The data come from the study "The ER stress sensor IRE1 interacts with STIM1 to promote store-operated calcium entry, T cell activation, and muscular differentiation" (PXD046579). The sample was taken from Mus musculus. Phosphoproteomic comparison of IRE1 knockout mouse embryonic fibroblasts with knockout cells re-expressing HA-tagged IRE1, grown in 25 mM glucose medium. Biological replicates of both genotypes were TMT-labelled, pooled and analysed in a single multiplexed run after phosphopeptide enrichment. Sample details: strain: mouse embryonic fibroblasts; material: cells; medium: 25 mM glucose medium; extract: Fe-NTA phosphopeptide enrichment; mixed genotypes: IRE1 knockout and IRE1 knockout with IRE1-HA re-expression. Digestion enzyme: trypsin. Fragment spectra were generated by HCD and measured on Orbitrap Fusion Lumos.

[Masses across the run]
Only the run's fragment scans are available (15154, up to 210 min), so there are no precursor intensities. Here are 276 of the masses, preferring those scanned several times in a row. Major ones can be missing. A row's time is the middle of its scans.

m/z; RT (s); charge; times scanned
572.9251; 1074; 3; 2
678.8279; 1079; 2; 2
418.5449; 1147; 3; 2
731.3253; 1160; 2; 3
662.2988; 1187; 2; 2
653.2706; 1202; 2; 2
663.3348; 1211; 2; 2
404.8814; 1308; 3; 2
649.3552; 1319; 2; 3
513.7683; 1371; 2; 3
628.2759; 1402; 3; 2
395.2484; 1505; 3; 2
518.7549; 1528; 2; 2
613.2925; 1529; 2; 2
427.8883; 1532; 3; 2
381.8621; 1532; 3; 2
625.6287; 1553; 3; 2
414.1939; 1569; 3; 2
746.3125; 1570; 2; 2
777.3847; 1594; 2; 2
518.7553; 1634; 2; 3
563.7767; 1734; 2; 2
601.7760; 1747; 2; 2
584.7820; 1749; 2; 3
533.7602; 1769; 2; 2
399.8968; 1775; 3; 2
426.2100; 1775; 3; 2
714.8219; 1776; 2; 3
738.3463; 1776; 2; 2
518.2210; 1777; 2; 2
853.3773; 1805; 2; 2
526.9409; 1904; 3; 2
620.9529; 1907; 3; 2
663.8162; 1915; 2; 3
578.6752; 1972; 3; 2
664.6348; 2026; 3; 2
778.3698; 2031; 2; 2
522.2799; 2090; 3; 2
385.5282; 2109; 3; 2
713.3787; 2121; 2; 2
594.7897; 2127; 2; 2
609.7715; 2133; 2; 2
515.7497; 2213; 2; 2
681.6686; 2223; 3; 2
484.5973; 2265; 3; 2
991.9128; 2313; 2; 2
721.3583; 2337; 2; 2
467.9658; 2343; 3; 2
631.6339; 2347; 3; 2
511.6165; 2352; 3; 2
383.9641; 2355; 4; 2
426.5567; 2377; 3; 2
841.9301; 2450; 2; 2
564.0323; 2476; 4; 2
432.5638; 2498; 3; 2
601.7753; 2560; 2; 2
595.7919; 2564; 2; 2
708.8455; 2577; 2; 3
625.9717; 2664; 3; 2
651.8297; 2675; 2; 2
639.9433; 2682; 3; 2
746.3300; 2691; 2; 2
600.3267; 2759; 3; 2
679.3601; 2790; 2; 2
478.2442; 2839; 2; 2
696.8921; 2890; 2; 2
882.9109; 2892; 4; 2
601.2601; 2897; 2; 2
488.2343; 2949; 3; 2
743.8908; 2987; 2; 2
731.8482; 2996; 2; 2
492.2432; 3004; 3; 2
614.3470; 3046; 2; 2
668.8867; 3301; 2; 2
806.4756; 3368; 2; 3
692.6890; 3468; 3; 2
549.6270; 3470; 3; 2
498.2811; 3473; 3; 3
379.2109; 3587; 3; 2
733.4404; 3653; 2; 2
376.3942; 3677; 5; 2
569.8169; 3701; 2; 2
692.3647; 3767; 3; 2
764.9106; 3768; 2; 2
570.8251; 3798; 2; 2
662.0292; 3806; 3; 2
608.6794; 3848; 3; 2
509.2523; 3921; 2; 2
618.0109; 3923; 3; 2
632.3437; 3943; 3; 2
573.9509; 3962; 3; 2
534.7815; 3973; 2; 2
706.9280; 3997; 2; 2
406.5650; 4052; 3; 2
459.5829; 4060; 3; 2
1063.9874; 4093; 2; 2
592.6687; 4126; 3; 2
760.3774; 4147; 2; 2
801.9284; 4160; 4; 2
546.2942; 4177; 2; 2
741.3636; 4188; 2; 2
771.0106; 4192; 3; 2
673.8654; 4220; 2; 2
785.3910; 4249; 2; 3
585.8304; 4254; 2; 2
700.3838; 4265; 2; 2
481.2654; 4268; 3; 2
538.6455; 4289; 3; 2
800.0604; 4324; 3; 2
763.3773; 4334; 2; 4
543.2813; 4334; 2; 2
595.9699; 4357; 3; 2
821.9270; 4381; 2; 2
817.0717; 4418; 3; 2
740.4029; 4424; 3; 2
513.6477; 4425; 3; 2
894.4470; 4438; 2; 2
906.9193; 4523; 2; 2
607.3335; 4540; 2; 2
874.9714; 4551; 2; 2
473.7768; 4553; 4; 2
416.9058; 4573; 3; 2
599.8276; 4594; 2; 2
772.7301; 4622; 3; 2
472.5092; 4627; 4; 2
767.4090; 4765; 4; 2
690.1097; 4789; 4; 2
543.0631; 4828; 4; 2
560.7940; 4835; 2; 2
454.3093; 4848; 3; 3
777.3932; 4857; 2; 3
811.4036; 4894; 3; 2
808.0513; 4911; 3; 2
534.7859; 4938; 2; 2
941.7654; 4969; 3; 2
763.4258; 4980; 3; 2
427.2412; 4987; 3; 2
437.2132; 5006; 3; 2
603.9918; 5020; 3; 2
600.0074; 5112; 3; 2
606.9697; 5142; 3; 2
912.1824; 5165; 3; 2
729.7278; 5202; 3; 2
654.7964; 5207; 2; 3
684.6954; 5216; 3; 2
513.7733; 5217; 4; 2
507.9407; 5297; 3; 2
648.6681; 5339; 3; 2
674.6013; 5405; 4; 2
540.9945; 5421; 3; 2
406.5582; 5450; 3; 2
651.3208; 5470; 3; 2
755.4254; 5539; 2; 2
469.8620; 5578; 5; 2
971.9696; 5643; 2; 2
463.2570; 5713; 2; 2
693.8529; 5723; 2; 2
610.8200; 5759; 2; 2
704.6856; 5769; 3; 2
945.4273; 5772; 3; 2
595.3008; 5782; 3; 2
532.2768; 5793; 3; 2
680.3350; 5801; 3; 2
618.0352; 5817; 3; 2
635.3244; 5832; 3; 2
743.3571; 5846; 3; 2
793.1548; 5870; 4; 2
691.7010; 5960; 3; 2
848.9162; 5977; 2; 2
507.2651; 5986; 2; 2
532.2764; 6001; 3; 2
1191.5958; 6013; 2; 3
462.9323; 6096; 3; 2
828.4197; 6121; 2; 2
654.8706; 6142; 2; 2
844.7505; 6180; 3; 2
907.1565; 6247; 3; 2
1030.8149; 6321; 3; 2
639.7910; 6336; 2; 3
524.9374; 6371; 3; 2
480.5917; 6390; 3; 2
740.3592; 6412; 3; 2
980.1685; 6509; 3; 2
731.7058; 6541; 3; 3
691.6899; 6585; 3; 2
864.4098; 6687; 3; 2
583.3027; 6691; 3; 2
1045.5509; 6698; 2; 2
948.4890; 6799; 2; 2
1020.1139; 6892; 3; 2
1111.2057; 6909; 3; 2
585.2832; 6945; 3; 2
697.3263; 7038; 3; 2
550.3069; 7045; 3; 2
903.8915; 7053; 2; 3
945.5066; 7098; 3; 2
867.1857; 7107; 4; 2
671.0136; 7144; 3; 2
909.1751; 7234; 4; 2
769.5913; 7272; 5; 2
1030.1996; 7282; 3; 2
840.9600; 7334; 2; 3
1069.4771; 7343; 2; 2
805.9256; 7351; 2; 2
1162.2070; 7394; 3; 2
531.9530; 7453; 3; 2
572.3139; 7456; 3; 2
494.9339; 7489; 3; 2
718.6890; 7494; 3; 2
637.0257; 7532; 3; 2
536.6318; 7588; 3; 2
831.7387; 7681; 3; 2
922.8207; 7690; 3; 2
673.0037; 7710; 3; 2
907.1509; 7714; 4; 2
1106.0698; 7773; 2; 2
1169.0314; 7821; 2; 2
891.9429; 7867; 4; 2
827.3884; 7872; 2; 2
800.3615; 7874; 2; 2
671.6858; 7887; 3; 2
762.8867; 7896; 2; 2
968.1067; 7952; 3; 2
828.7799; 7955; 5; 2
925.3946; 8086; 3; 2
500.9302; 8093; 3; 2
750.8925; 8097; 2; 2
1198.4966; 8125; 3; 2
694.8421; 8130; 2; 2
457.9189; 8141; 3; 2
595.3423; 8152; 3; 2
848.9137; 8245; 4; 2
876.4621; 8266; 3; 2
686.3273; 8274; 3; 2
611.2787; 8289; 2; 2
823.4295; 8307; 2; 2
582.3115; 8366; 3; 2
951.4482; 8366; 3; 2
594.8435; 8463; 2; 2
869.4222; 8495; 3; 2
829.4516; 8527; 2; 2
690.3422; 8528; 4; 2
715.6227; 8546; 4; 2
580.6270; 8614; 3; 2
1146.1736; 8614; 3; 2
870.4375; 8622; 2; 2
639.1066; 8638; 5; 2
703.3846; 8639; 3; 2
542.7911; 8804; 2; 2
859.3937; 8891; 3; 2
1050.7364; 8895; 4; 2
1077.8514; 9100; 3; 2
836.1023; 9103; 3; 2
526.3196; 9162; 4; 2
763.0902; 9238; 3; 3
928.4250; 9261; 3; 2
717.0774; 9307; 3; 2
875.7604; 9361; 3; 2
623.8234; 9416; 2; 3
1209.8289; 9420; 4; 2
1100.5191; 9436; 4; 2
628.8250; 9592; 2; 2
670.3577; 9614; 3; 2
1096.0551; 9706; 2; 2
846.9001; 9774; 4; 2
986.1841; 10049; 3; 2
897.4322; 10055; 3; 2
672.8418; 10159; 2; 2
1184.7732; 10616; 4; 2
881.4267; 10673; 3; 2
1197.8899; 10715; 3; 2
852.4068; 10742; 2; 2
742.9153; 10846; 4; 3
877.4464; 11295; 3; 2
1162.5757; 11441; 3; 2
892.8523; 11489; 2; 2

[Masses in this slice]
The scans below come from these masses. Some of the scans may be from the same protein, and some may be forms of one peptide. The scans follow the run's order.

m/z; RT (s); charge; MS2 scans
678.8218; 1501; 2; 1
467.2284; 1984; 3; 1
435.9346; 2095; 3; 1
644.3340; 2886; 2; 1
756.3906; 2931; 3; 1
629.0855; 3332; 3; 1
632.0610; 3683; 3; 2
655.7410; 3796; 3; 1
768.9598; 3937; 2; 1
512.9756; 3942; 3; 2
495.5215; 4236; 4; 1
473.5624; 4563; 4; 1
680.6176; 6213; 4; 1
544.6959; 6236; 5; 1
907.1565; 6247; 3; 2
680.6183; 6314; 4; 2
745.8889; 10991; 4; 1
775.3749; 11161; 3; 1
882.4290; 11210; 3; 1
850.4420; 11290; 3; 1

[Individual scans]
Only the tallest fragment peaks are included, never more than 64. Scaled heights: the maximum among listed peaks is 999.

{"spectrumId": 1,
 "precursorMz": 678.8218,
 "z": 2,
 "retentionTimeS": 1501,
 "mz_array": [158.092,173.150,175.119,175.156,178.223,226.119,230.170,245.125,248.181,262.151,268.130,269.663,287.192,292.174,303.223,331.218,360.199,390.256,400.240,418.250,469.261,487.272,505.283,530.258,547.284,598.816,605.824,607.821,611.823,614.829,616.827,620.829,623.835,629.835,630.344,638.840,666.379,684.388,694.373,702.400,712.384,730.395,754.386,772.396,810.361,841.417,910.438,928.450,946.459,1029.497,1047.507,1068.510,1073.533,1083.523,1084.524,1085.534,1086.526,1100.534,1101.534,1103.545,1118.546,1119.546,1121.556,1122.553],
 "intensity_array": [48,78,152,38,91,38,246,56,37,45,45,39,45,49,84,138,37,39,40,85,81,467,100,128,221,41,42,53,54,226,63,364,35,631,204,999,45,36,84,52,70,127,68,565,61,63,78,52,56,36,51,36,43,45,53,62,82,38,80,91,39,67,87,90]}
Leading candidate: [TMT6plex]-TSS[Phospho]PQPSTSR
Conf.: 0.99
Could also be: -
Labelled peaks: y1-NH3 = 158.092 | y1 = 175.119 | internal PQ = 226.119 | cleaved tag = 230.170 | y2-NH3 = 245.125 | y2 = 262.151 | a1 = 303.223 | b1 = 331.218 | a2 = 390.256 | b2-H2O = 400.240 | b2 = 418.250 | b3-H3PO4 = 487.272 | y5-NH3 = 530.258 | y5 = 547.284 | prec-H3PO4++ = 629.835 | b5-H3PO4 = 712.384 | y7-H2O = 754.386 | y7 = 772.396 | b5 = 810.361 | y8-H3PO4 = 841.417 | y9-H3PO4 = 928.450

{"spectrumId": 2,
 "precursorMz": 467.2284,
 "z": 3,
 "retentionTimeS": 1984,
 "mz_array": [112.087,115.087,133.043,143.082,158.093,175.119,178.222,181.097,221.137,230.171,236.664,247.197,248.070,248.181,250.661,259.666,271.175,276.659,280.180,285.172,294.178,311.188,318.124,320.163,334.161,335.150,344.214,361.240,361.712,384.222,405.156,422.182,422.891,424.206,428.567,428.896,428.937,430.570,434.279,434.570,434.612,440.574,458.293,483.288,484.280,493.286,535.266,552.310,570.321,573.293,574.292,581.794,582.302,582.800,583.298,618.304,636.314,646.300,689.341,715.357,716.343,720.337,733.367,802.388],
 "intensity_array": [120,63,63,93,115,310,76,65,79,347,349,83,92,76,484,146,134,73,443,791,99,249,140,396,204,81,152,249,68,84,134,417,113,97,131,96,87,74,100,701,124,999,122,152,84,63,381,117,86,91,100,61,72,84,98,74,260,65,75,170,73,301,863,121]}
Leading candidate: [TMT6plex]-NRS[Phospho]PTLSC[Carbamidomethyl]R
Conf.: 0.99
Could also be: -
Labelled peaks: Imm-R-NH3 = 112.087 | Imm-C(cam) = 133.043 | y1-NH3 = 158.093 | y1 = 175.119 | cleaved tag = 230.171 | internal SC[Carbamidomethyl] = 248.070 | b2++ = 250.661 | b3-H3PO4++ = 285.172 | y2-NH3 = 318.124 | b3++ = 334.161 | y2 = 335.150 | b1 = 344.214 | b5-H3PO4++ = 384.222 | y3-NH3 = 405.156 | y3 = 422.182 | b5-H2O++ = 424.206 | prec-H3PO4+++ = 434.570 | b2-NH3 = 483.288 | b7-H3PO4++ = 484.280 | y4 = 535.266 | y5-H2O = 618.304 | y5 = 636.314 | y6-H2O = 715.357 | y6-NH3 = 716.343 | y6 = 733.367 | y7-H3PO4 = 802.388

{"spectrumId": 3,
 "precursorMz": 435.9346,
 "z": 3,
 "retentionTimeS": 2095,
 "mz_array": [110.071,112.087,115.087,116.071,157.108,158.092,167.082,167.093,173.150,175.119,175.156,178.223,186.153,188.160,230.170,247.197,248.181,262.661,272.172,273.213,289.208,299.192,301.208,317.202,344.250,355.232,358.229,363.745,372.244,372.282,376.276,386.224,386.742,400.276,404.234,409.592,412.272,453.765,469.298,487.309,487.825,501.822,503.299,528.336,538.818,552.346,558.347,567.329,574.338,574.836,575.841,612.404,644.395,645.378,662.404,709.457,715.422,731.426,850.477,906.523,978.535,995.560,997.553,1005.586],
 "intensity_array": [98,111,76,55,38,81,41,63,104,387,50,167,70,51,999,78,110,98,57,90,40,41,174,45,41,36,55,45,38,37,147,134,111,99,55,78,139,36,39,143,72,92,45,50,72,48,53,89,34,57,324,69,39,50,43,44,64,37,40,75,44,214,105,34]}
Leading candidate: [TMT6plex]-AVSASK[TMT6plex]ER
Conf.: 0.99
Could also be: -
Labelled peaks: Imm-R-NH3 = 112.087 | y1-H2O = 157.108 | y1-NH3 = 158.092 | y1 = 175.119 | cleaved tag = 230.170 | a1 = 273.213 | b1 = 301.208 | a2 = 372.282 | b2 = 400.276 | y6++ = 453.765 | b3-H2O = 469.298 | b3 = 487.309 | b6++ = 501.822 | y7++ = 503.299 | b4 = 558.347 | internal SK[TMT6plex]E = 574.338 | y3-NH3 = 644.395 | b5 = 645.378 | y4-NH3 = 731.426 | y6 = 906.523 | y7 = 1005.586

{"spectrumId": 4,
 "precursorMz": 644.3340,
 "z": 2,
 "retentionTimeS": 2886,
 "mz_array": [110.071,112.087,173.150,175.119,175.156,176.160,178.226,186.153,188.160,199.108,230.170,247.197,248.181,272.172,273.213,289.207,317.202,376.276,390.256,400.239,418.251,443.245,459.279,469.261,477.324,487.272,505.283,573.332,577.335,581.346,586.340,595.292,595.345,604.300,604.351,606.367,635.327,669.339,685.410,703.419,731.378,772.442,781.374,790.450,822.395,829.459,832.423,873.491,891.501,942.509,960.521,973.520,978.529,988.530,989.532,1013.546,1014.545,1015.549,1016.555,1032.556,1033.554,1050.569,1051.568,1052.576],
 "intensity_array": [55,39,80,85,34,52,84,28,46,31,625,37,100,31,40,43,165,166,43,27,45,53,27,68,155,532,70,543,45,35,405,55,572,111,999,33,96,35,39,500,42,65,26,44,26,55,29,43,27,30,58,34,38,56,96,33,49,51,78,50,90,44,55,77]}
Leading candidate: [TMT6plex]-STS[Phospho]PETK[TMT6plex]
Conf.: 0.98
Could also be: -
Labelled peaks: cleaved tag = 230.170 | a1 = 289.207 | b1 = 317.202 | y1 = 376.276 | a2 = 390.256 | b2-H2O = 400.239 | b2 = 418.251 | y2 = 477.324 | b3-H3PO4 = 487.272 | prec-H3PO4++ = 595.345 | y3 = 606.367 | prec-H2O++ = 635.327 | y4-H2O = 685.410 | y4 = 703.419 | y5-H3PO4 = 772.442 | y6-H3PO4 = 873.491

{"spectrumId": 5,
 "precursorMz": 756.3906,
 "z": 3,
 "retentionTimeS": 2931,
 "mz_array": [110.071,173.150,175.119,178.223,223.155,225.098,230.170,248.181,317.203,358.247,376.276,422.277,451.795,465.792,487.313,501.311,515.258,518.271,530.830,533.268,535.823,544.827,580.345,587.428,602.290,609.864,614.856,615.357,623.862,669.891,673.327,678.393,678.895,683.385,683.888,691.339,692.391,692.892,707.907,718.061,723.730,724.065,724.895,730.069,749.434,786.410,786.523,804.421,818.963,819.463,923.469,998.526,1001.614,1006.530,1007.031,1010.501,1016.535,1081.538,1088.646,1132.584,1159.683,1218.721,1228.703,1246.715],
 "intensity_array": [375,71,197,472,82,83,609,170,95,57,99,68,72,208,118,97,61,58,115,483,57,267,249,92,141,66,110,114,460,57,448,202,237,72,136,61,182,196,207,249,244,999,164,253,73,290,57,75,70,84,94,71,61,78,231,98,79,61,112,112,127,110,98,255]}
Leading candidate: [TMT6plex]-K[TMT6plex]QAGSASASHLAS[Phospho]PSSSR
Conf.: 0.99
Could also be: -
Labelled peaks: Imm-H = 110.071 | y1 = 175.119 | internal SH = 225.098 | cleaved tag = 230.170 | b2++ = 358.247 | b4++ = 422.277 | b5++ = 465.792 | b6++ = 501.311 | y5-H2O = 515.258 | y5 = 533.268 | b7-H2O++ = 535.823 | b7++ = 544.827 | b8++ = 580.345 | b1 = 587.428 | y6-H3PO4 = 602.290 | b9-H2O++ = 614.856 | b9-H2O++ isotope = 615.357 | b9++ = 623.862 | y7-H3PO4 = 673.327 | b10-H2O++ = 683.385 | b10++ = 692.391 | b10++ isotope = 692.892 | prec-H3PO4+++ = 723.730 | y8-H3PO4 = 786.410 | b3 = 786.523 | b13-H3PO4++ = 818.963 | b13-H3PO4++ isotope = 819.463 | y9-H3PO4 = 923.469 | b6 = 1001.614 | y10-H3PO4 = 1010.501 | y11-H3PO4 = 1081.538 | b7 = 1088.646 | b8 = 1159.683 | a9 = 1218.721 | b9-H2O = 1228.703 | b9 = 1246.715

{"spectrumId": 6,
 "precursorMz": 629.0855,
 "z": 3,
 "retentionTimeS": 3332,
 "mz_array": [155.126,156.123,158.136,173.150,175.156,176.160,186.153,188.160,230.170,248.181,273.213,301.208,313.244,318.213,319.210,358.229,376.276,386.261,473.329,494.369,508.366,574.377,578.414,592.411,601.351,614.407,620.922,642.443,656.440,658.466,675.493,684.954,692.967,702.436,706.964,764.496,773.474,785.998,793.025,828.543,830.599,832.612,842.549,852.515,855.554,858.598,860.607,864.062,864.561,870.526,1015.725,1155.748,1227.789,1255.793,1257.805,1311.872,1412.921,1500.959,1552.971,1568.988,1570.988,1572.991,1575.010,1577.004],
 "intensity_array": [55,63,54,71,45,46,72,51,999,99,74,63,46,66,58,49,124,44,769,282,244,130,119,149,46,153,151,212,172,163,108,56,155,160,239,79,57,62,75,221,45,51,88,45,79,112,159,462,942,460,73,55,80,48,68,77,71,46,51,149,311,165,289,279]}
Leading candidate: [TMT6plex]-AK[TMT6plex]K[TMT6plex]PAGATPK[TMT6plex]
Conf.: 0.99
Could also be: -
Labelled peaks: cleaved tag = 230.170 | a1 = 273.213 | b1 = 301.208 | y1 = 376.276 | y2 = 473.329 | b3++ = 508.366 | y3 = 574.377 | b5++ = 592.411 | b6++ = 620.922 | b7++ = 656.440 | b2 = 658.466 | y5 = 702.436 | b8++ = 706.964 | y6 = 773.474 | y9++ = 793.025 | y7-H2O = 852.515 | y7 = 870.526 | b3 = 1015.725 | y8 = 1227.789 | b7 = 1311.872 | b8 = 1412.921

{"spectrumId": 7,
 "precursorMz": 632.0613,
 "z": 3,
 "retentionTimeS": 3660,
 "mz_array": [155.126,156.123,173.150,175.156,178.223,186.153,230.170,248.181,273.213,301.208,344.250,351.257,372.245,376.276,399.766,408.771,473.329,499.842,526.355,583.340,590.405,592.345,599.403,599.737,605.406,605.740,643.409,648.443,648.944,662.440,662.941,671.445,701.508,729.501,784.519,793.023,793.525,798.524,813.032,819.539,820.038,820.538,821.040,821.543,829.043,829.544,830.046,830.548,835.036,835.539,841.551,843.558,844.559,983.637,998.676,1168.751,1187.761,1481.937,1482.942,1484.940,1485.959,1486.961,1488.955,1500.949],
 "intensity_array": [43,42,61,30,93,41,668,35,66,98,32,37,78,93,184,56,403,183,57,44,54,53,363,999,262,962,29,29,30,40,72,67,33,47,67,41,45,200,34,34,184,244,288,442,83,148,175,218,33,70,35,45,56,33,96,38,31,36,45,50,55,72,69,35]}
Leading candidate: [TMT6plex]-AAK[TMT6plex]S[Phospho]PAK[TMT6plex]PK[TMT6plex]
Conf.: 0.99
Could also be: -
Labelled peaks: cleaved tag = 230.170 | a1 = 273.213 | b1 = 301.208 | a2 = 344.250 | b2 = 372.245 | y1 = 376.276 | b4-H3PO4++ = 399.766 | y2 = 473.329 | y5++ = 499.842 | internal PAK[TMT6plex] = 526.355 | y6++ = 583.340 | prec-H3PO4+++ = 599.403 | b7-H3PO4++ = 662.440 | a3 = 701.508 | b3 = 729.501 | b4-H3PO4 = 798.524 | y5 = 998.676

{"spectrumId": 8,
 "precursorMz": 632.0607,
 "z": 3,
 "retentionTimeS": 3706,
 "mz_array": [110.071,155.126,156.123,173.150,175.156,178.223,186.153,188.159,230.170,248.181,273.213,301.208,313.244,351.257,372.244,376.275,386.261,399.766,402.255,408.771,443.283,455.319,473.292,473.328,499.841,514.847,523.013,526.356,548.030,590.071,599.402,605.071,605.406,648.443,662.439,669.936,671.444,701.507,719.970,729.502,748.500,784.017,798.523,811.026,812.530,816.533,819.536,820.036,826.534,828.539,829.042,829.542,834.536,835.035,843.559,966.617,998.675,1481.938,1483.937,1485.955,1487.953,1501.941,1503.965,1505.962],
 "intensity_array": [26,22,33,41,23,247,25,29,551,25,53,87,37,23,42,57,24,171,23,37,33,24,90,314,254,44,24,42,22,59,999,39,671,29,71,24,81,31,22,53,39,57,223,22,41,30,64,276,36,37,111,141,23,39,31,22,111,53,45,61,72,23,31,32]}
The same precursor as scan 7. Recurring here: that scan's b1, b2, b3, y1, y2, y5 and y5++.
Leading candidate: [TMT6plex]-AAK[TMT6plex]S[Phospho]PAK[TMT6plex]PK[TMT6plex]
Conf.: 0.99
Could also be: -
Labelled peaks: cleaved tag = 230.170 | a1 = 273.213 | b1 = 301.208 | b2 = 372.244 | y1 = 376.275 | b4-H3PO4++ = 399.766 | y2-H2O = 455.319 | y2 = 473.328 | y5++ = 499.841 | internal PAK[TMT6plex] = 526.356 | prec-H3PO4+++ = 599.402 | b7-H3PO4++ = 662.439 | a3 = 701.507 | b3 = 729.502 | y8-H3PO4++ = 748.500 | b4-H3PO4 = 798.523 | b6-H3PO4 = 966.617 | y5 = 998.675

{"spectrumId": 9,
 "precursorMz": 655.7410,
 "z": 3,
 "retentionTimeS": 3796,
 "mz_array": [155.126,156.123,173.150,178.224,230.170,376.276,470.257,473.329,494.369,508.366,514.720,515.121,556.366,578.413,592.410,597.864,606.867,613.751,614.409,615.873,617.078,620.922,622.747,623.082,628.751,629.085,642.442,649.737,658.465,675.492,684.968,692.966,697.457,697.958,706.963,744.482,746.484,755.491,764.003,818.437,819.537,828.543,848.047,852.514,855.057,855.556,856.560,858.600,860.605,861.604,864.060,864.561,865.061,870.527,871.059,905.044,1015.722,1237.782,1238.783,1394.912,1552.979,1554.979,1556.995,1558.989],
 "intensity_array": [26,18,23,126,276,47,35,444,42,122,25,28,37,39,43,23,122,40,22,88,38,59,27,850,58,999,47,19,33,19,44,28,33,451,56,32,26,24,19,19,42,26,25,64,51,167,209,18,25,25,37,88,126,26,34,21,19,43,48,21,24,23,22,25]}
Against scan 6, this peptide measures about 79.97 Da heavier. The peaks in common include scan 6's b2, b3, b3++, b5++, b6++, y1 and y2.
Leading candidate: [TMT6plex]-AK[TMT6plex]K[TMT6plex]PAGAT[Phospho]PK[TMT6plex]
Conf.: 0.99
Could also be: -
Labelled peaks: cleaved tag = 230.170 | y1 = 376.276 | y2 = 473.329 | b3++ = 508.366 | y3-H3PO4 = 556.366 | b5++ = 592.410 | b6++ = 620.922 | prec-H3PO4+++ = 623.082 | prec-H2O+++ = 649.737 | b2 = 658.465 | b8-H3PO4++ = 697.958 | b9-H3PO4++ = 746.484 | y7-H3PO4 = 852.514 | b3 = 1015.722 | b8-H3PO4 = 1394.912

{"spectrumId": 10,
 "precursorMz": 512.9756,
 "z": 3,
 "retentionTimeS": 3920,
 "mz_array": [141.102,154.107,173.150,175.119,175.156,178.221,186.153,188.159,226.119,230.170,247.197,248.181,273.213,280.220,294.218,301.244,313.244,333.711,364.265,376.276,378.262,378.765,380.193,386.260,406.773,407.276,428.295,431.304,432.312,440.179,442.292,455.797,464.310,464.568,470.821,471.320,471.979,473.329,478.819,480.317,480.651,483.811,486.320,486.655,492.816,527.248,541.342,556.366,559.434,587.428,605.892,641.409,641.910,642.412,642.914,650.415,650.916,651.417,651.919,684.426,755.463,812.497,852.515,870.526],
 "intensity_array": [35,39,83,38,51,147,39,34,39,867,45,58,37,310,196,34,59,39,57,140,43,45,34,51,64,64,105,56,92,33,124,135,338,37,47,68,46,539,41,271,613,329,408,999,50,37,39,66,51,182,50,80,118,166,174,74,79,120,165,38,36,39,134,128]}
Against scan 9, this peptide measures about 428.30 Da lighter. Shared peaks include that scan's y1 and y2. Shifted by that mass, divided by the ion's charge: scan 9's b3 to 587.428 (b1 here), b3++ to 294.218 (b1++ here), b5++ to 378.262 (b3++ here), b6++ to 406.773 (b4++ here).
Leading candidate: [TMT6plex]-K[TMT6plex]PAGAT[Phospho]PK[TMT6plex]
Conf.: 0.99
Could also be: -
Labelled peaks: internal PAG = 226.119 | cleaved tag = 230.170 | b1++ = 294.218 | y1 = 376.276 | b3++ = 378.262 | b4++ = 406.773 | b4++ isotope = 407.276 | b5++ = 442.292 | y2 = 473.329 | prec-H3PO4+++ = 480.317 | b6-H3PO4++ = 483.811 | y3-H3PO4 = 556.366 | a1 = 559.434 | b1 = 587.428 | y5-H3PO4 = 684.426 | y6-H3PO4 = 755.463 | y7-H3PO4 = 852.515

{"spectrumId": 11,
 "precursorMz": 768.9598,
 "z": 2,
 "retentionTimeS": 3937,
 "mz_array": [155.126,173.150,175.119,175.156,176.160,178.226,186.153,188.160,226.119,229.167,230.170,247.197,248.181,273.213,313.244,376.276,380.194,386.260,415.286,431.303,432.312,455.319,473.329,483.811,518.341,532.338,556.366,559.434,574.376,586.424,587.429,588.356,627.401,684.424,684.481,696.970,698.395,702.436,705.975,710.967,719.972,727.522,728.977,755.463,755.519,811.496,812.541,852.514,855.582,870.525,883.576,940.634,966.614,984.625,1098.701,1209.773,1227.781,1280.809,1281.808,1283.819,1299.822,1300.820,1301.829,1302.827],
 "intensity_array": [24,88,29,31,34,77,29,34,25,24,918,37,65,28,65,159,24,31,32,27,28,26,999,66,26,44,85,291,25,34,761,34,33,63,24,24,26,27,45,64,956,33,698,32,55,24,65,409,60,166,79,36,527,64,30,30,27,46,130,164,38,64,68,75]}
Same neutral mass as scan 10, in a different charge state and at about the same time. Shared peaks include scan 10's b1, y1 and y2.
Leading candidate: [TMT6plex]-K[TMT6plex]PAGAT[Phospho]PK[TMT6plex]
Conf.: 0.99
Could also be: -
Labelled peaks: internal PAG = 226.119 | cleaved tag = 230.170 | y1 = 376.276 | y2-H2O = 455.319 | y2 = 473.329 | b6-H3PO4++ = 483.811 | b7-H3PO4++ = 532.338 | y3-H3PO4 = 556.366 | a1 = 559.434 | b1 = 587.429 | y4-H3PO4 = 627.401 | y5-H3PO4 = 684.424 | b2 = 684.481 | prec-H3PO4++ = 719.972 | a3 = 727.522 | y6-H3PO4 = 755.463 | b3 = 755.519 | b4 = 812.541 | y7-H3PO4 = 852.514 | a5 = 855.582 | b5 = 883.576 | b6-H3PO4 = 966.614

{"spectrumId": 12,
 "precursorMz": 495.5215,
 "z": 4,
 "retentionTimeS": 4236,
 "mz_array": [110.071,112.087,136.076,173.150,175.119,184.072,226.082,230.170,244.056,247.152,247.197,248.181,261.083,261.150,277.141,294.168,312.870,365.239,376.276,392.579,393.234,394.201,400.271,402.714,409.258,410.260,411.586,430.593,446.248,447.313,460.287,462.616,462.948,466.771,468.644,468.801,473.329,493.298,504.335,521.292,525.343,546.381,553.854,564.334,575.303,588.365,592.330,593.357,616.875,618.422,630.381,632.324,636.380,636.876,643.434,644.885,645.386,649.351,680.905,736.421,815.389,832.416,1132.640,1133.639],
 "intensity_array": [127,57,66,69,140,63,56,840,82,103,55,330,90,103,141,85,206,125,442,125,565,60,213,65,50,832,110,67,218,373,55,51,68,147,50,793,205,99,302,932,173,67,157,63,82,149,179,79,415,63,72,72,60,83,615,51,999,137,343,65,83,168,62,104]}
Leading candidate: [TMT6plex]-YQAGGS[Phospho]GIHRPVAK[TMT6plex]
Conf.: 0.99
Could also be: -
Labelled peaks: Imm-H = 110.071 | Imm-R-NH3 = 112.087 | Imm-Y = 136.076 | cleaved tag = 230.170 | internal HR = 294.168 | y6+++ = 312.870 | a1 = 365.239 | y1 = 376.276 | b1 = 393.234 | y5++ = 400.271 | y2 = 447.313 | y6-NH3++ = 460.287 | y6++ = 468.801 | a2 = 493.298 | b2 = 521.292 | y7++ = 525.343 | y3 = 546.381 | y8++ = 553.854 | a3 = 564.334 | b3-NH3 = 575.303 | y9-H3PO4++ = 588.365 | b3 = 592.330 | y10-H3PO4++ = 616.875 | b4-NH3 = 632.324 | y4 = 643.434 | y11-H3PO4++ = 645.386 | b4 = 649.351 | y12-H3PO4++ = 680.905 | b7-H3PO4 = 832.416

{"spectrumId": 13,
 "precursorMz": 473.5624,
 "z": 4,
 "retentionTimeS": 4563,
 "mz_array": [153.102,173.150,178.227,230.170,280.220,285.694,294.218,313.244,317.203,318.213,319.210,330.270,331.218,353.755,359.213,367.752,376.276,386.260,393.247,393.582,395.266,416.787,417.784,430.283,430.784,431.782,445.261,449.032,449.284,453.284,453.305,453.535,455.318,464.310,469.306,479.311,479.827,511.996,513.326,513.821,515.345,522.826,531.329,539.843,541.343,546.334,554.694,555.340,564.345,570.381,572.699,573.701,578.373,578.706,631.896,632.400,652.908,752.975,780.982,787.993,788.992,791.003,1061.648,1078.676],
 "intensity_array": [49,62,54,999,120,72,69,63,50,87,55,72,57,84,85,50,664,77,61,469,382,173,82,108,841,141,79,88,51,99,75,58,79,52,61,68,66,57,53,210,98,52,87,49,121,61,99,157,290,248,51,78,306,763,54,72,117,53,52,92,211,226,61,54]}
Leading candidate: [TMT6plex]-K[TMT6plex]FQAQK[TMT6plex]PK[TMT6plex]
Conf.: 0.90
Could also be: -
Labelled peaks: cleaved tag = 230.170 | b1++ = 294.218 | b2++ = 367.752 | y1 = 376.276 | b3++ = 431.782 | y2-H2O = 455.318 | prec-NH3++++ = 469.306 | y4++ = 479.827 | y5++ = 515.345 | b5++ = 531.329 | y7++ = 652.908 | b5 = 1061.648

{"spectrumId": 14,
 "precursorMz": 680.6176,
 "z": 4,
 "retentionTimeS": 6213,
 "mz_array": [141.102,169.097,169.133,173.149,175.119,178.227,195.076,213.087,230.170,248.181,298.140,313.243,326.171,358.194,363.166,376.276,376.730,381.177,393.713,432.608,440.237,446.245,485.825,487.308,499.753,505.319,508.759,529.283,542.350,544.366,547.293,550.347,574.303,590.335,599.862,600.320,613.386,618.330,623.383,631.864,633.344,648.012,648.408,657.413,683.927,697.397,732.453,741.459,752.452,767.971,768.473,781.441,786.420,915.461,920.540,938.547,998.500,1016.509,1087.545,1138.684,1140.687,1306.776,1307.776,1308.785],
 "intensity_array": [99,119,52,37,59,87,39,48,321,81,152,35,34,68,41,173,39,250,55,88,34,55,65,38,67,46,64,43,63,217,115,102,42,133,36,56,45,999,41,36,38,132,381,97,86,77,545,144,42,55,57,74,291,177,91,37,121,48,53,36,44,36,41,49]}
Leading candidate: [TMT6plex]-SETAPAETAAPAPVEK[TMT6plex]S[Phospho]PAK[TMT6plex]
Conf.: 0.99
Could also be: -
Labelled peaks: internal AP-CO = 141.102 | internal AP = 169.097 | cleaved tag = 230.170 | internal PAE = 298.140 | internal PVE = 326.171 | y1 = 376.276 | b2 = 446.245 | y5-H3PO4++ = 485.825 | internal EK[TMT6plex] = 487.308 | b3-H2O = 529.283 | y3 = 544.366 | b3 = 547.293 | y6-H3PO4++ = 550.347 | y6-H2O++ = 590.335 | b4-H2O = 600.320 | y4-H3PO4 = 613.386 | b4 = 618.330 | y8-H3PO4++ = 648.408 | y9-H3PO4++ = 683.927 | y8++ = 697.397 | y10-H3PO4++ = 732.453 | y11-H3PO4++ = 767.971 | y11-H3PO4++ isotope = 768.473 | y10++ = 781.441 | b6 = 786.420 | b7 = 915.461 | b8-H2O = 998.500 | b8 = 1016.509 | b9 = 1087.545

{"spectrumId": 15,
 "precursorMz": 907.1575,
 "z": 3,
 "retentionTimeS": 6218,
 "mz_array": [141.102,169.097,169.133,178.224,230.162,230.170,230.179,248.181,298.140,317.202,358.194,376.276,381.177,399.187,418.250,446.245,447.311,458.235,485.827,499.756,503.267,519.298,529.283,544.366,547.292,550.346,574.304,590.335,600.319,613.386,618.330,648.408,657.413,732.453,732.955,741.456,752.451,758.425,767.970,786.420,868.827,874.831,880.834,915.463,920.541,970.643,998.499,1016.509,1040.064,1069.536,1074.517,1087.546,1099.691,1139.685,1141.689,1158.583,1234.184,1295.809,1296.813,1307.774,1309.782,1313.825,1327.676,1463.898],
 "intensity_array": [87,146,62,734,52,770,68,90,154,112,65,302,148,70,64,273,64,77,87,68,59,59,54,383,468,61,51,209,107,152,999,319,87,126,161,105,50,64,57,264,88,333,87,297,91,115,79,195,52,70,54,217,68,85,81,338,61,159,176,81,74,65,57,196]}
The same neutral mass as scan 14, in a different charge state and at about the same time. Recurring here: scan 14's b3, b4, b6, b7, b8, b9, y1 and y3.
Leading candidate: [TMT6plex]-SETAPAETAAPAPVEK[TMT6plex]S[Phospho]PAK[TMT6plex]
Conf.: 0.99
Could also be: -
Labelled peaks: internal AP-CO = 141.102 | internal AP = 169.097 | cleaved tag = 230.170 | internal PAE = 298.140 | b1 = 317.202 | y1 = 376.276 | internal ETAP = 399.187 | a2 = 418.250 | b2 = 446.245 | y2 = 447.311 | y5-H3PO4++ = 485.827 | a3 = 519.298 | b3-H2O = 529.283 | y3 = 544.366 | b3 = 547.292 | y6-H3PO4++ = 550.346 | y6-H2O++ = 590.335 | b4-H2O = 600.319 | y4-H3PO4 = 613.386 | b4 = 618.330 | y8-H3PO4++ = 648.408 | y10-H3PO4++ = 732.453 | y10-H3PO4++ isotope = 732.955 | a6 = 758.425 | y11-H3PO4++ = 767.970 | b6 = 786.420 | b7 = 915.463 | y5-H3PO4 = 970.643 | b8-H2O = 998.499 | b8 = 1016.509 | b9-H2O = 1069.536 | b9 = 1087.546 | y6-H3PO4 = 1099.691 | b10 = 1158.583 | y8-H3PO4 = 1295.809 | y8-H3PO4 isotope = 1296.813 | y10-H3PO4 = 1463.898

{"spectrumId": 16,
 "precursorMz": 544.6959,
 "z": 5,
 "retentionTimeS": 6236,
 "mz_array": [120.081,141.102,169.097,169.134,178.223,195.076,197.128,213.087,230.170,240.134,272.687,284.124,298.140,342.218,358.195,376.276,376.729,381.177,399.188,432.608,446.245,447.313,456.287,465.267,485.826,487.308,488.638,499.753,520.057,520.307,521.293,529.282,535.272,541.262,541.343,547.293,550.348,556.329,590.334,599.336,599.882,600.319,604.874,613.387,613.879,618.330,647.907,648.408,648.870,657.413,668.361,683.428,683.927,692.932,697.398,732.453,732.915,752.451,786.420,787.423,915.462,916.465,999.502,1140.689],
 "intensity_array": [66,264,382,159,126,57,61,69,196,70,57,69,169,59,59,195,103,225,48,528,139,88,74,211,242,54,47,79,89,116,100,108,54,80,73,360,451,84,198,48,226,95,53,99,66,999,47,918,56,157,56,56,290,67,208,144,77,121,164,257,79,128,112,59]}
The same neutral mass as scan 14, in a different charge state and at about the same time. Recurring here: that scan's b2, b3, b4, b6, b7, y1 and y8++.
Leading candidate: [TMT6plex]-SETAPAETAAPAPVEK[TMT6plex]S[Phospho]PAK[TMT6plex]
Conf.: 0.99
Could also be: -
Labelled peaks: internal AP-CO = 141.102 | internal AP = 169.097 | internal PV-CO = 169.134 | internal PV = 197.128 | cleaved tag = 230.170 | internal APA = 240.134 | y3++ = 272.687 | internal PAE = 298.140 | y1 = 376.276 | internal ETAP = 399.188 | b2 = 446.245 | y2 = 447.313 | y8+++ = 465.267 | y5-H3PO4++ = 485.826 | internal EK[TMT6plex] = 487.308 | y10+++ = 521.293 | b3-H2O = 529.282 | internal PAETAA = 541.262 | b3 = 547.293 | y6-H3PO4++ = 550.348 | y6-H2O++ = 590.334 | y6++ = 599.336 | y7-H3PO4++ = 599.882 | b4-H2O = 600.319 | y4-H3PO4 = 613.387 | b4 = 618.330 | y8-H3PO4++ = 648.408 | y7++ = 648.870 | internal PVEK[TMT6plex] = 683.428 | y9-H3PO4++ = 683.927 | y8++ = 697.398 | y10-H3PO4++ = 732.453 | y9++ = 732.915 | b6 = 786.420 | b7 = 915.462

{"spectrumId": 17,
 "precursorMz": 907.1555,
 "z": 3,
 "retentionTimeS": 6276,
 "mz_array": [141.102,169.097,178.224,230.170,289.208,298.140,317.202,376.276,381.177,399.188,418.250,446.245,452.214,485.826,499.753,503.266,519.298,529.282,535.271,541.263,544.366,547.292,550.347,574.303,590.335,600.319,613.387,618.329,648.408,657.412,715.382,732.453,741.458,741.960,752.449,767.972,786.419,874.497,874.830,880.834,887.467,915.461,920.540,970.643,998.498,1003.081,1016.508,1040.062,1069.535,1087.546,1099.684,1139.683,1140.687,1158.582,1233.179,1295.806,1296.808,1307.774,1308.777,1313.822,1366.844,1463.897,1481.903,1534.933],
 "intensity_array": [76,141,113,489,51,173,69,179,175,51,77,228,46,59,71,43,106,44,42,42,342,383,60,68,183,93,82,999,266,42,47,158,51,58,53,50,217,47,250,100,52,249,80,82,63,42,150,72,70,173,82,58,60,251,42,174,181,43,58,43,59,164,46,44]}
The same neutral mass as scan 16, at another charge. Shared peaks include that scan's b2, b3, b4, b6, b7 and y1.
Leading candidate: [TMT6plex]-SETAPAETAAPAPVEK[TMT6plex]S[Phospho]PAK[TMT6plex]
Conf.: 0.99
Could also be: -
Labelled peaks: internal AP-CO = 141.102 | internal AP = 169.097 | cleaved tag = 230.170 | a1 = 289.208 | internal PAE = 298.140 | b1 = 317.202 | y1 = 376.276 | internal ETAP = 399.188 | a2 = 418.250 | b2 = 446.245 | y5-H3PO4++ = 485.826 | a3 = 519.298 | b3-H2O = 529.282 | internal PAETAA = 541.263 | y3 = 544.366 | b3 = 547.292 | y6-H3PO4++ = 550.347 | y6-H2O++ = 590.335 | b4-H2O = 600.319 | y4-H3PO4 = 613.387 | b4 = 618.329 | y8-H3PO4++ = 648.408 | b5 = 715.382 | y10-H3PO4++ = 732.453 | y11-H3PO4++ = 767.972 | b6 = 786.419 | prec-H3PO4+++ = 874.497 | a7 = 887.467 | b7 = 915.461 | y5-H3PO4 = 970.643 | b8-H2O = 998.498 | b8 = 1016.508 | b9-H2O = 1069.535 | b9 = 1087.546 | y6-H3PO4 = 1099.684 | b10 = 1158.582 | y8-H3PO4 = 1295.806 | y8-H3PO4 isotope = 1296.808 | y9-H3PO4 = 1366.844 | y10-H3PO4 = 1463.897 | y11-H3PO4 = 1534.933

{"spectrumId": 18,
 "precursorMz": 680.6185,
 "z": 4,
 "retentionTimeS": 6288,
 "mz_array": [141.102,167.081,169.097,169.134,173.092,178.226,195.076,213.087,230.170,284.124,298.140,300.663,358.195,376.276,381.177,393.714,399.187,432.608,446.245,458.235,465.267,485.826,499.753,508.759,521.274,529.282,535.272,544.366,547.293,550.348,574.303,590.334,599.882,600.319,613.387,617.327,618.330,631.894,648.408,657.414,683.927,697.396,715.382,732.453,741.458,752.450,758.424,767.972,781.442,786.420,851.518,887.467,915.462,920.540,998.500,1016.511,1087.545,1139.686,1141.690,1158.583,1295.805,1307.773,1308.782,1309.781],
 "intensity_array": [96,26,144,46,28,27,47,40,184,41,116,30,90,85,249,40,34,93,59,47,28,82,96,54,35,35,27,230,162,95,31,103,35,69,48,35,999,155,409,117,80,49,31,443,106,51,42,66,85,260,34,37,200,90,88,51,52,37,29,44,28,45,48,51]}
Same neutral mass as scan 17, in a different charge state and at about the same time. Shared peaks include that scan's b5, b6, b7, b8, b9, b10, y1 and y3.
Leading candidate: [TMT6plex]-SETAPAETAAPAPVEK[TMT6plex]S[Phospho]PAK[TMT6plex]
Conf.: 0.99
Could also be: -
Labelled peaks: internal AP-CO = 141.102 | internal AP = 169.097 | internal TA = 173.092 | cleaved tag = 230.170 | internal PAE = 298.140 | y1 = 376.276 | internal ETAP = 399.187 | b2 = 446.245 | y8+++ = 465.267 | y5-H3PO4++ = 485.826 | b3-H2O = 529.282 | y3 = 544.366 | b3 = 547.293 | y6-H3PO4++ = 550.348 | y6-H2O++ = 590.334 | y7-H3PO4++ = 599.882 | b4-H2O = 600.319 | y4-H3PO4 = 613.387 | b4 = 618.330 | y8-H3PO4++ = 648.408 | y9-H3PO4++ = 683.927 | y8++ = 697.396 | b5 = 715.382 | y10-H3PO4++ = 732.453 | a6 = 758.424 | y11-H3PO4++ = 767.972 | y10++ = 781.442 | b6 = 786.420 | internal PAPVEK[TMT6plex] = 851.518 | a7 = 887.467 | b7 = 915.462 | b8-H2O = 998.500 | b8 = 1016.511 | b9 = 1087.545 | b10 = 1158.583 | y8-H3PO4 = 1295.805

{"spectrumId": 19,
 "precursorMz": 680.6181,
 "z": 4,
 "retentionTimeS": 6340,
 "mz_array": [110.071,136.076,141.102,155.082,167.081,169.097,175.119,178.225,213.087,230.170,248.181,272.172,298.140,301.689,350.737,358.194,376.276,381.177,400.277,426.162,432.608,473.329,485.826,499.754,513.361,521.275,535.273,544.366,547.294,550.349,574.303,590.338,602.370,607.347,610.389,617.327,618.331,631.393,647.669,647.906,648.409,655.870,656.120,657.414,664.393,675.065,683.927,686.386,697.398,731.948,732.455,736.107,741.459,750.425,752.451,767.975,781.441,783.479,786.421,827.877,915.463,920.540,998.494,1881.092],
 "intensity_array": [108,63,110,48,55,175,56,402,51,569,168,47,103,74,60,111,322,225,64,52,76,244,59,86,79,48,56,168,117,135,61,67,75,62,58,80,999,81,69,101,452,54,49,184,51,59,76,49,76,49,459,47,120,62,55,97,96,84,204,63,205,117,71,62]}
Same neutral mass as scan 16, at another charge, but 2 min later. Recurring here: that scan's b3, b4, b6, b7, y1 and y8++.
Leading candidate: [TMT6plex]-SETAPAETAAPAPVEK[TMT6plex]S[Phospho]PAK[TMT6plex]
Conf.: 0.99
Could also be: -
Labelled peaks: internal AP-CO = 141.102 | internal AP = 169.097 | cleaved tag = 230.170 | internal PAE = 298.140 | y1 = 376.276 | y5-H3PO4++ = 485.826 | y3 = 544.366 | b3 = 547.294 | y6-H3PO4++ = 550.349 | y6-H2O++ = 590.338 | b4 = 618.331 | y8-H3PO4++ = 648.409 | prec-H3PO4++++ = 656.120 | y9-H3PO4++ = 683.927 | y8++ = 697.398 | y10-H3PO4++ = 732.455 | y11-H3PO4++ = 767.975 | y10++ = 781.441 | b6 = 786.421 | b7 = 915.463 | b8-H2O = 998.494

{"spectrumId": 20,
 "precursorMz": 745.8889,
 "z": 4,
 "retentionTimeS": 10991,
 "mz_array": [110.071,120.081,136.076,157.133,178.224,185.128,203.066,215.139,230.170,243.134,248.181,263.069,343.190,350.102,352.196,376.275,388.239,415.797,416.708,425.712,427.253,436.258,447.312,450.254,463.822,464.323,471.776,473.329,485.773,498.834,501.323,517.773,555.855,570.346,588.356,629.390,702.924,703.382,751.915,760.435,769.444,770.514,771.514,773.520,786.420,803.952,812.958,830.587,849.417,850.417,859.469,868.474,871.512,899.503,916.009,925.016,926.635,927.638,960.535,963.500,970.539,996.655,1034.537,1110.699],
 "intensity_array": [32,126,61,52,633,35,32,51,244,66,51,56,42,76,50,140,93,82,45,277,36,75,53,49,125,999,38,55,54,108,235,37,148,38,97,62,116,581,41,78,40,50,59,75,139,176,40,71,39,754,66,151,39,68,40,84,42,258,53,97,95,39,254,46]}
Leading candidate: [TMT6plex]-TGLSDM[Oxidation]LALESDFFNS[Phospho]PPK[TMT6plex]K[TMT6plex]
Conf.: 0.99
Could also be: -
Labelled peaks: Imm-F = 120.081 | internal LA-CO = 157.133 | internal LA = 185.128 | internal SD = 203.066 | internal LE-CO = 215.139 | cleaved tag = 230.170 | internal LE = 243.134 | internal DM[Oxidation] = 263.069 | internal SDM[Oxidation] = 350.102 | y1 = 376.275 | b2 = 388.239 | y3++ = 415.797 | internal LALE = 427.253 | y4++ = 464.323 | a3 = 473.329 | y5-H3PO4++ = 498.834 | b3 = 501.323 | y6-H3PO4++ = 555.855 | b4-H2O = 570.346 | b4 = 588.356 | y7-H3PO4++ = 629.390 | y8-H3PO4++ = 702.924 | b5 = 703.382 | y8++ = 751.915 | y9-H3PO4++ = 760.435 | b6-CH4SO = 786.420 | y10-H3PO4++ = 803.952 | y3 = 830.587 | b6 = 850.417 | y11-H3PO4++ = 868.474 | b7-CH4SO = 899.503 | y12-H3PO4++ = 925.016 | y4 = 927.638 | y13-H3PO4++ = 960.535 | b7 = 963.500 | b8-CH4SO = 970.539 | y5-H3PO4 = 996.655 | b8 = 1034.537 | y6-H3PO4 = 1110.699

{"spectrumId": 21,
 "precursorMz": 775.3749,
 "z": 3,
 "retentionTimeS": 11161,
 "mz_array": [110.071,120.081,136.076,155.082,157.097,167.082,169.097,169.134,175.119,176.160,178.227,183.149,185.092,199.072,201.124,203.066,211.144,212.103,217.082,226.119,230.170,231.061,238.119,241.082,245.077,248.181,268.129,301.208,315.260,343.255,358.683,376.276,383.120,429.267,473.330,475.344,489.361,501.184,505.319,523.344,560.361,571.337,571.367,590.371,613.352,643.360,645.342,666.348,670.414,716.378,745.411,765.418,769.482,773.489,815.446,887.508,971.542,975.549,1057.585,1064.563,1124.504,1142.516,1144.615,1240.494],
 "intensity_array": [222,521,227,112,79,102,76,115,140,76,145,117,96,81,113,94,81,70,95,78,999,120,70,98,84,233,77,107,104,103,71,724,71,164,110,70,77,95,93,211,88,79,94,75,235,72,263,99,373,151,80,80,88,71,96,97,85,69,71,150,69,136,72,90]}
Leading candidate: [TMT6plex]-AQPSS[Phospho]SEDELDSVFFK[TMT6plex]
Conf.: 0.60
Could also be: [TMT6plex]-AQPSSS[Phospho]EDELDSVFFK[TMT6plex] 0.35
Labelled peaks for the first candidate: Imm-F = 120.081 | cleaved tag = 230.170 | b1 = 301.208 | y1 = 376.276 | b2 = 429.267 | y2 = 523.344 | b4 = 613.352 | y3 = 670.414 | y4 = 769.482 | y6 = 971.542 | b9-H3PO4 = 1142.516 | b9 = 1240.494

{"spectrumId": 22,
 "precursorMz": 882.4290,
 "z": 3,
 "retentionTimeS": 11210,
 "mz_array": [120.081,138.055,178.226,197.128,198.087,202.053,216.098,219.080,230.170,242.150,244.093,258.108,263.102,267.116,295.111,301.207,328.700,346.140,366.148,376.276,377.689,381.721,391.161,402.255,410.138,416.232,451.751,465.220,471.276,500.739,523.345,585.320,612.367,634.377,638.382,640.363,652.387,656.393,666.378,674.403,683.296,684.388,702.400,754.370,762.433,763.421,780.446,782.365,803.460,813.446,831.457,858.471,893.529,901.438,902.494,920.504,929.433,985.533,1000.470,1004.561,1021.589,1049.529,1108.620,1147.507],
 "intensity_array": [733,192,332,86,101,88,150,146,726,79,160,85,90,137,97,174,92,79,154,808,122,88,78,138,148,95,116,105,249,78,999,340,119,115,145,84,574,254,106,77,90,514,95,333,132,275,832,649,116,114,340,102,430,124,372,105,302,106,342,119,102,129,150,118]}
Leading candidate: [TMT6plex]-ATS[Phospho]NVFAM[Oxidation]FDQSQIQEFK[TMT6plex]
Conf.: 0.98
Could also be: -
Labelled peaks: Imm-F = 120.081 | internal QS-H2O = 198.087 | internal QS = 216.098 | internal AM[Oxidation] = 219.080 | cleaved tag = 230.170 | internal QI = 242.150 | internal DQ = 244.093 | internal QE = 258.108 | internal FD = 263.102 | internal M[Oxidation]F-CO = 267.116 | internal M[Oxidation]F = 295.111 | b1 = 301.207 | internal FAM[Oxidation] = 366.148 | y1 = 376.276 | y4-H2O++ = 381.721 | internal FDQ = 391.161 | b2 = 402.255 | internal M[Oxidation]FD = 410.138 | internal VFAM[Oxidation] = 465.220 | b3-H3PO4 = 471.276 | y2 = 523.345 | b4-H3PO4 = 585.320 | y3-H2O = 634.377 | y3 = 652.387 | b4 = 683.296 | b5-H3PO4 = 684.388 | a5 = 754.370 | y4-H2O = 762.433 | y4-NH3 = 763.421 | y4 = 780.446 | b5 = 782.365 | b6-H3PO4 = 831.457 | y5 = 893.529 | a6 = 901.438 | b7-H3PO4 = 902.494 | b6 = 929.433 | b7 = 1000.470 | y6-NH3 = 1004.561 | y6 = 1021.589 | b8-H3PO4 = 1049.529 | y7 = 1108.620 | b8 = 1147.507

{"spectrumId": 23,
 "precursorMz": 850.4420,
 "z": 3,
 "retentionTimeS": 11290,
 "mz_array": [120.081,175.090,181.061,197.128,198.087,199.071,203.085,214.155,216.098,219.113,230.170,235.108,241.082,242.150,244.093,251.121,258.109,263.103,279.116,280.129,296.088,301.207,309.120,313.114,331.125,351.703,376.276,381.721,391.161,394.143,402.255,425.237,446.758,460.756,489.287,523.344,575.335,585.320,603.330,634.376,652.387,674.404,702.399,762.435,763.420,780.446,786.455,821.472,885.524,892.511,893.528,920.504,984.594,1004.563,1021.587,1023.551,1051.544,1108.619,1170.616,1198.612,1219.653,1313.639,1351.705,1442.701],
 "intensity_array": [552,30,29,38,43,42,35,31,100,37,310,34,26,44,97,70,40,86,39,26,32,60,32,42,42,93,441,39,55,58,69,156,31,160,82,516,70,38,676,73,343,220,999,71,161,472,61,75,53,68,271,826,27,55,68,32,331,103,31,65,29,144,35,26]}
Against scan 22, the neutral mass is about 95.96 Da lighter. Shared peaks include scan 22's b2, y1, y2, y3, y4, y5, y6 and y7. Shifted by that mass: scan 22's b8 to 1051.544.
Leading candidate: [TMT6plex]-ATSNVFAMFDQSQIQEFK[TMT6plex]
Conf.: 0.99
Could also be: -
Labelled peaks: Imm-F = 120.081 | internal AM-CO = 175.090 | internal QS-H2O = 198.087 | internal AM = 203.085 | internal QI-CO = 214.155 | internal QS = 216.098 | internal FA = 219.113 | cleaved tag = 230.170 | internal FD-CO = 235.108 | internal QI = 242.150 | internal DQ = 244.093 | internal MF-CO = 251.121 | internal QE = 258.109 | internal FD = 263.103 | internal MF = 279.116 | b1 = 301.207 | internal DQS-H2O = 313.114 | internal DQS = 331.125 | y1 = 376.276 | y4-H2O++ = 381.721 | internal FDQ = 391.161 | internal MFD = 394.143 | b2 = 402.255 | b3 = 489.287 | y2 = 523.344 | a4 = 575.335 | b4-H2O = 585.320 | b4 = 603.330 | y3-H2O = 634.376 | y3 = 652.387 | a5 = 674.404 | b5 = 702.399 | y4-H2O = 762.435 | y4-NH3 = 763.420 | y4 = 780.446 | a7 = 892.511 | y5 = 893.528 | b7 = 920.504 | y6-NH3 = 1004.563 | y6 = 1021.587 | a8 = 1023.551 | b8 = 1051.544 | y7 = 1108.619 | a9 = 1170.616 | b9 = 1198.612 | y8-NH3 = 1219.653 | b10 = 1313.639 | y9 = 1351.705

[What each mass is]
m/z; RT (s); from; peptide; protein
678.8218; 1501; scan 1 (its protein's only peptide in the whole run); [TMT6plex]-TSS[Phospho]PQPSTSR; Ambra1 (rests on one peptide)
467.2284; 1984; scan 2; [TMT6plex]-NRS[Phospho]PTLSC[Carbamidomethyl]R; Arhgap21
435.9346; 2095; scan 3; [TMT6plex]-AVSASK[TMT6plex]ER; H1-5
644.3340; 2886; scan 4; [TMT6plex]-STS[Phospho]PETK[TMT6plex]; Arhgap21
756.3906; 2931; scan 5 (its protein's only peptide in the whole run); [TMT6plex]-K[TMT6plex]QAGSASASHLAS[Phospho]PSSSR; Obi1 (rests on one peptide)
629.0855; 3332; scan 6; [TMT6plex]-AK[TMT6plex]K[TMT6plex]PAGATPK[TMT6plex]; H1-5
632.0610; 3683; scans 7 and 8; [TMT6plex]-AAK[TMT6plex]S[Phospho]PAK[TMT6plex]PK[TMT6plex]; H1-5
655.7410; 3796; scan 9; [TMT6plex]-AK[TMT6plex]K[TMT6plex]PAGAT[Phospho]PK[TMT6plex]; H1-5
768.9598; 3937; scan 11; [TMT6plex]-K[TMT6plex]PAGAT[Phospho]PK[TMT6plex]; H1-5
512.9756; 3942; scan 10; [TMT6plex]-K[TMT6plex]PAGAT[Phospho]PK[TMT6plex]; H1-5
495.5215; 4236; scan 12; [TMT6plex]-YQAGGS[Phospho]GIHRPVAK[TMT6plex]; Rrp12
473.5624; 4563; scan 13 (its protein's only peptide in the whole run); [TMT6plex]-K[TMT6plex]FQAQK[TMT6plex]PK[TMT6plex]; D8Ertd738e (rests on one peptide)
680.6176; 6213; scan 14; [TMT6plex]-SETAPAETAAPAPVEK[TMT6plex]S[Phospho]PAK[TMT6plex]; H1-5
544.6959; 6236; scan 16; [TMT6plex]-SETAPAETAAPAPVEK[TMT6plex]S[Phospho]PAK[TMT6plex]; H1-5
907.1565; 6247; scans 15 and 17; [TMT6plex]-SETAPAETAAPAPVEK[TMT6plex]S[Phospho]PAK[TMT6plex]; H1-5
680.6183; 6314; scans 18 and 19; [TMT6plex]-SETAPAETAAPAPVEK[TMT6plex]S[Phospho]PAK[TMT6plex]; H1-5
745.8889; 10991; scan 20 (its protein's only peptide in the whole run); [TMT6plex]-TGLSDM[Oxidation]LALESDFFNS[Phospho]PPK[TMT6plex]K[TMT6plex]; Rrn3 (rests on one peptide)
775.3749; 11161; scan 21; [TMT6plex]-AQPSS[Phospho]SEDELDSVFFK[TMT6plex] (site uncertain); Arhgap21
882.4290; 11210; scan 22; [TMT6plex]-ATS[Phospho]NVFAM[Oxidation]FDQSQIQEFK[TMT6plex]; Myl12b (or a close relative)
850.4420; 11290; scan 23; [TMT6plex]-ATSNVFAMFDQSQIQEFK[TMT6plex]; Myl12b (or a close relative)

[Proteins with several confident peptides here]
- Scans 2, 4 and 21: 3 peptides of Rho GTPase-activating protein 21 (Arhgap21, Q6DFV3). These scans cover residues 1422-1437, 1500-1508 and 1553-1559 of its 1945 residues.
- Scans 3, 6, 7, 8, 9, 10, 11, 14, 15, 16, 17, 18 and 19: 5 peptides of Histone H1.5 (H1-5, P43276). These scans cover residues 2-21, 47-54, 128-137 and 183-191 of its 223 residues.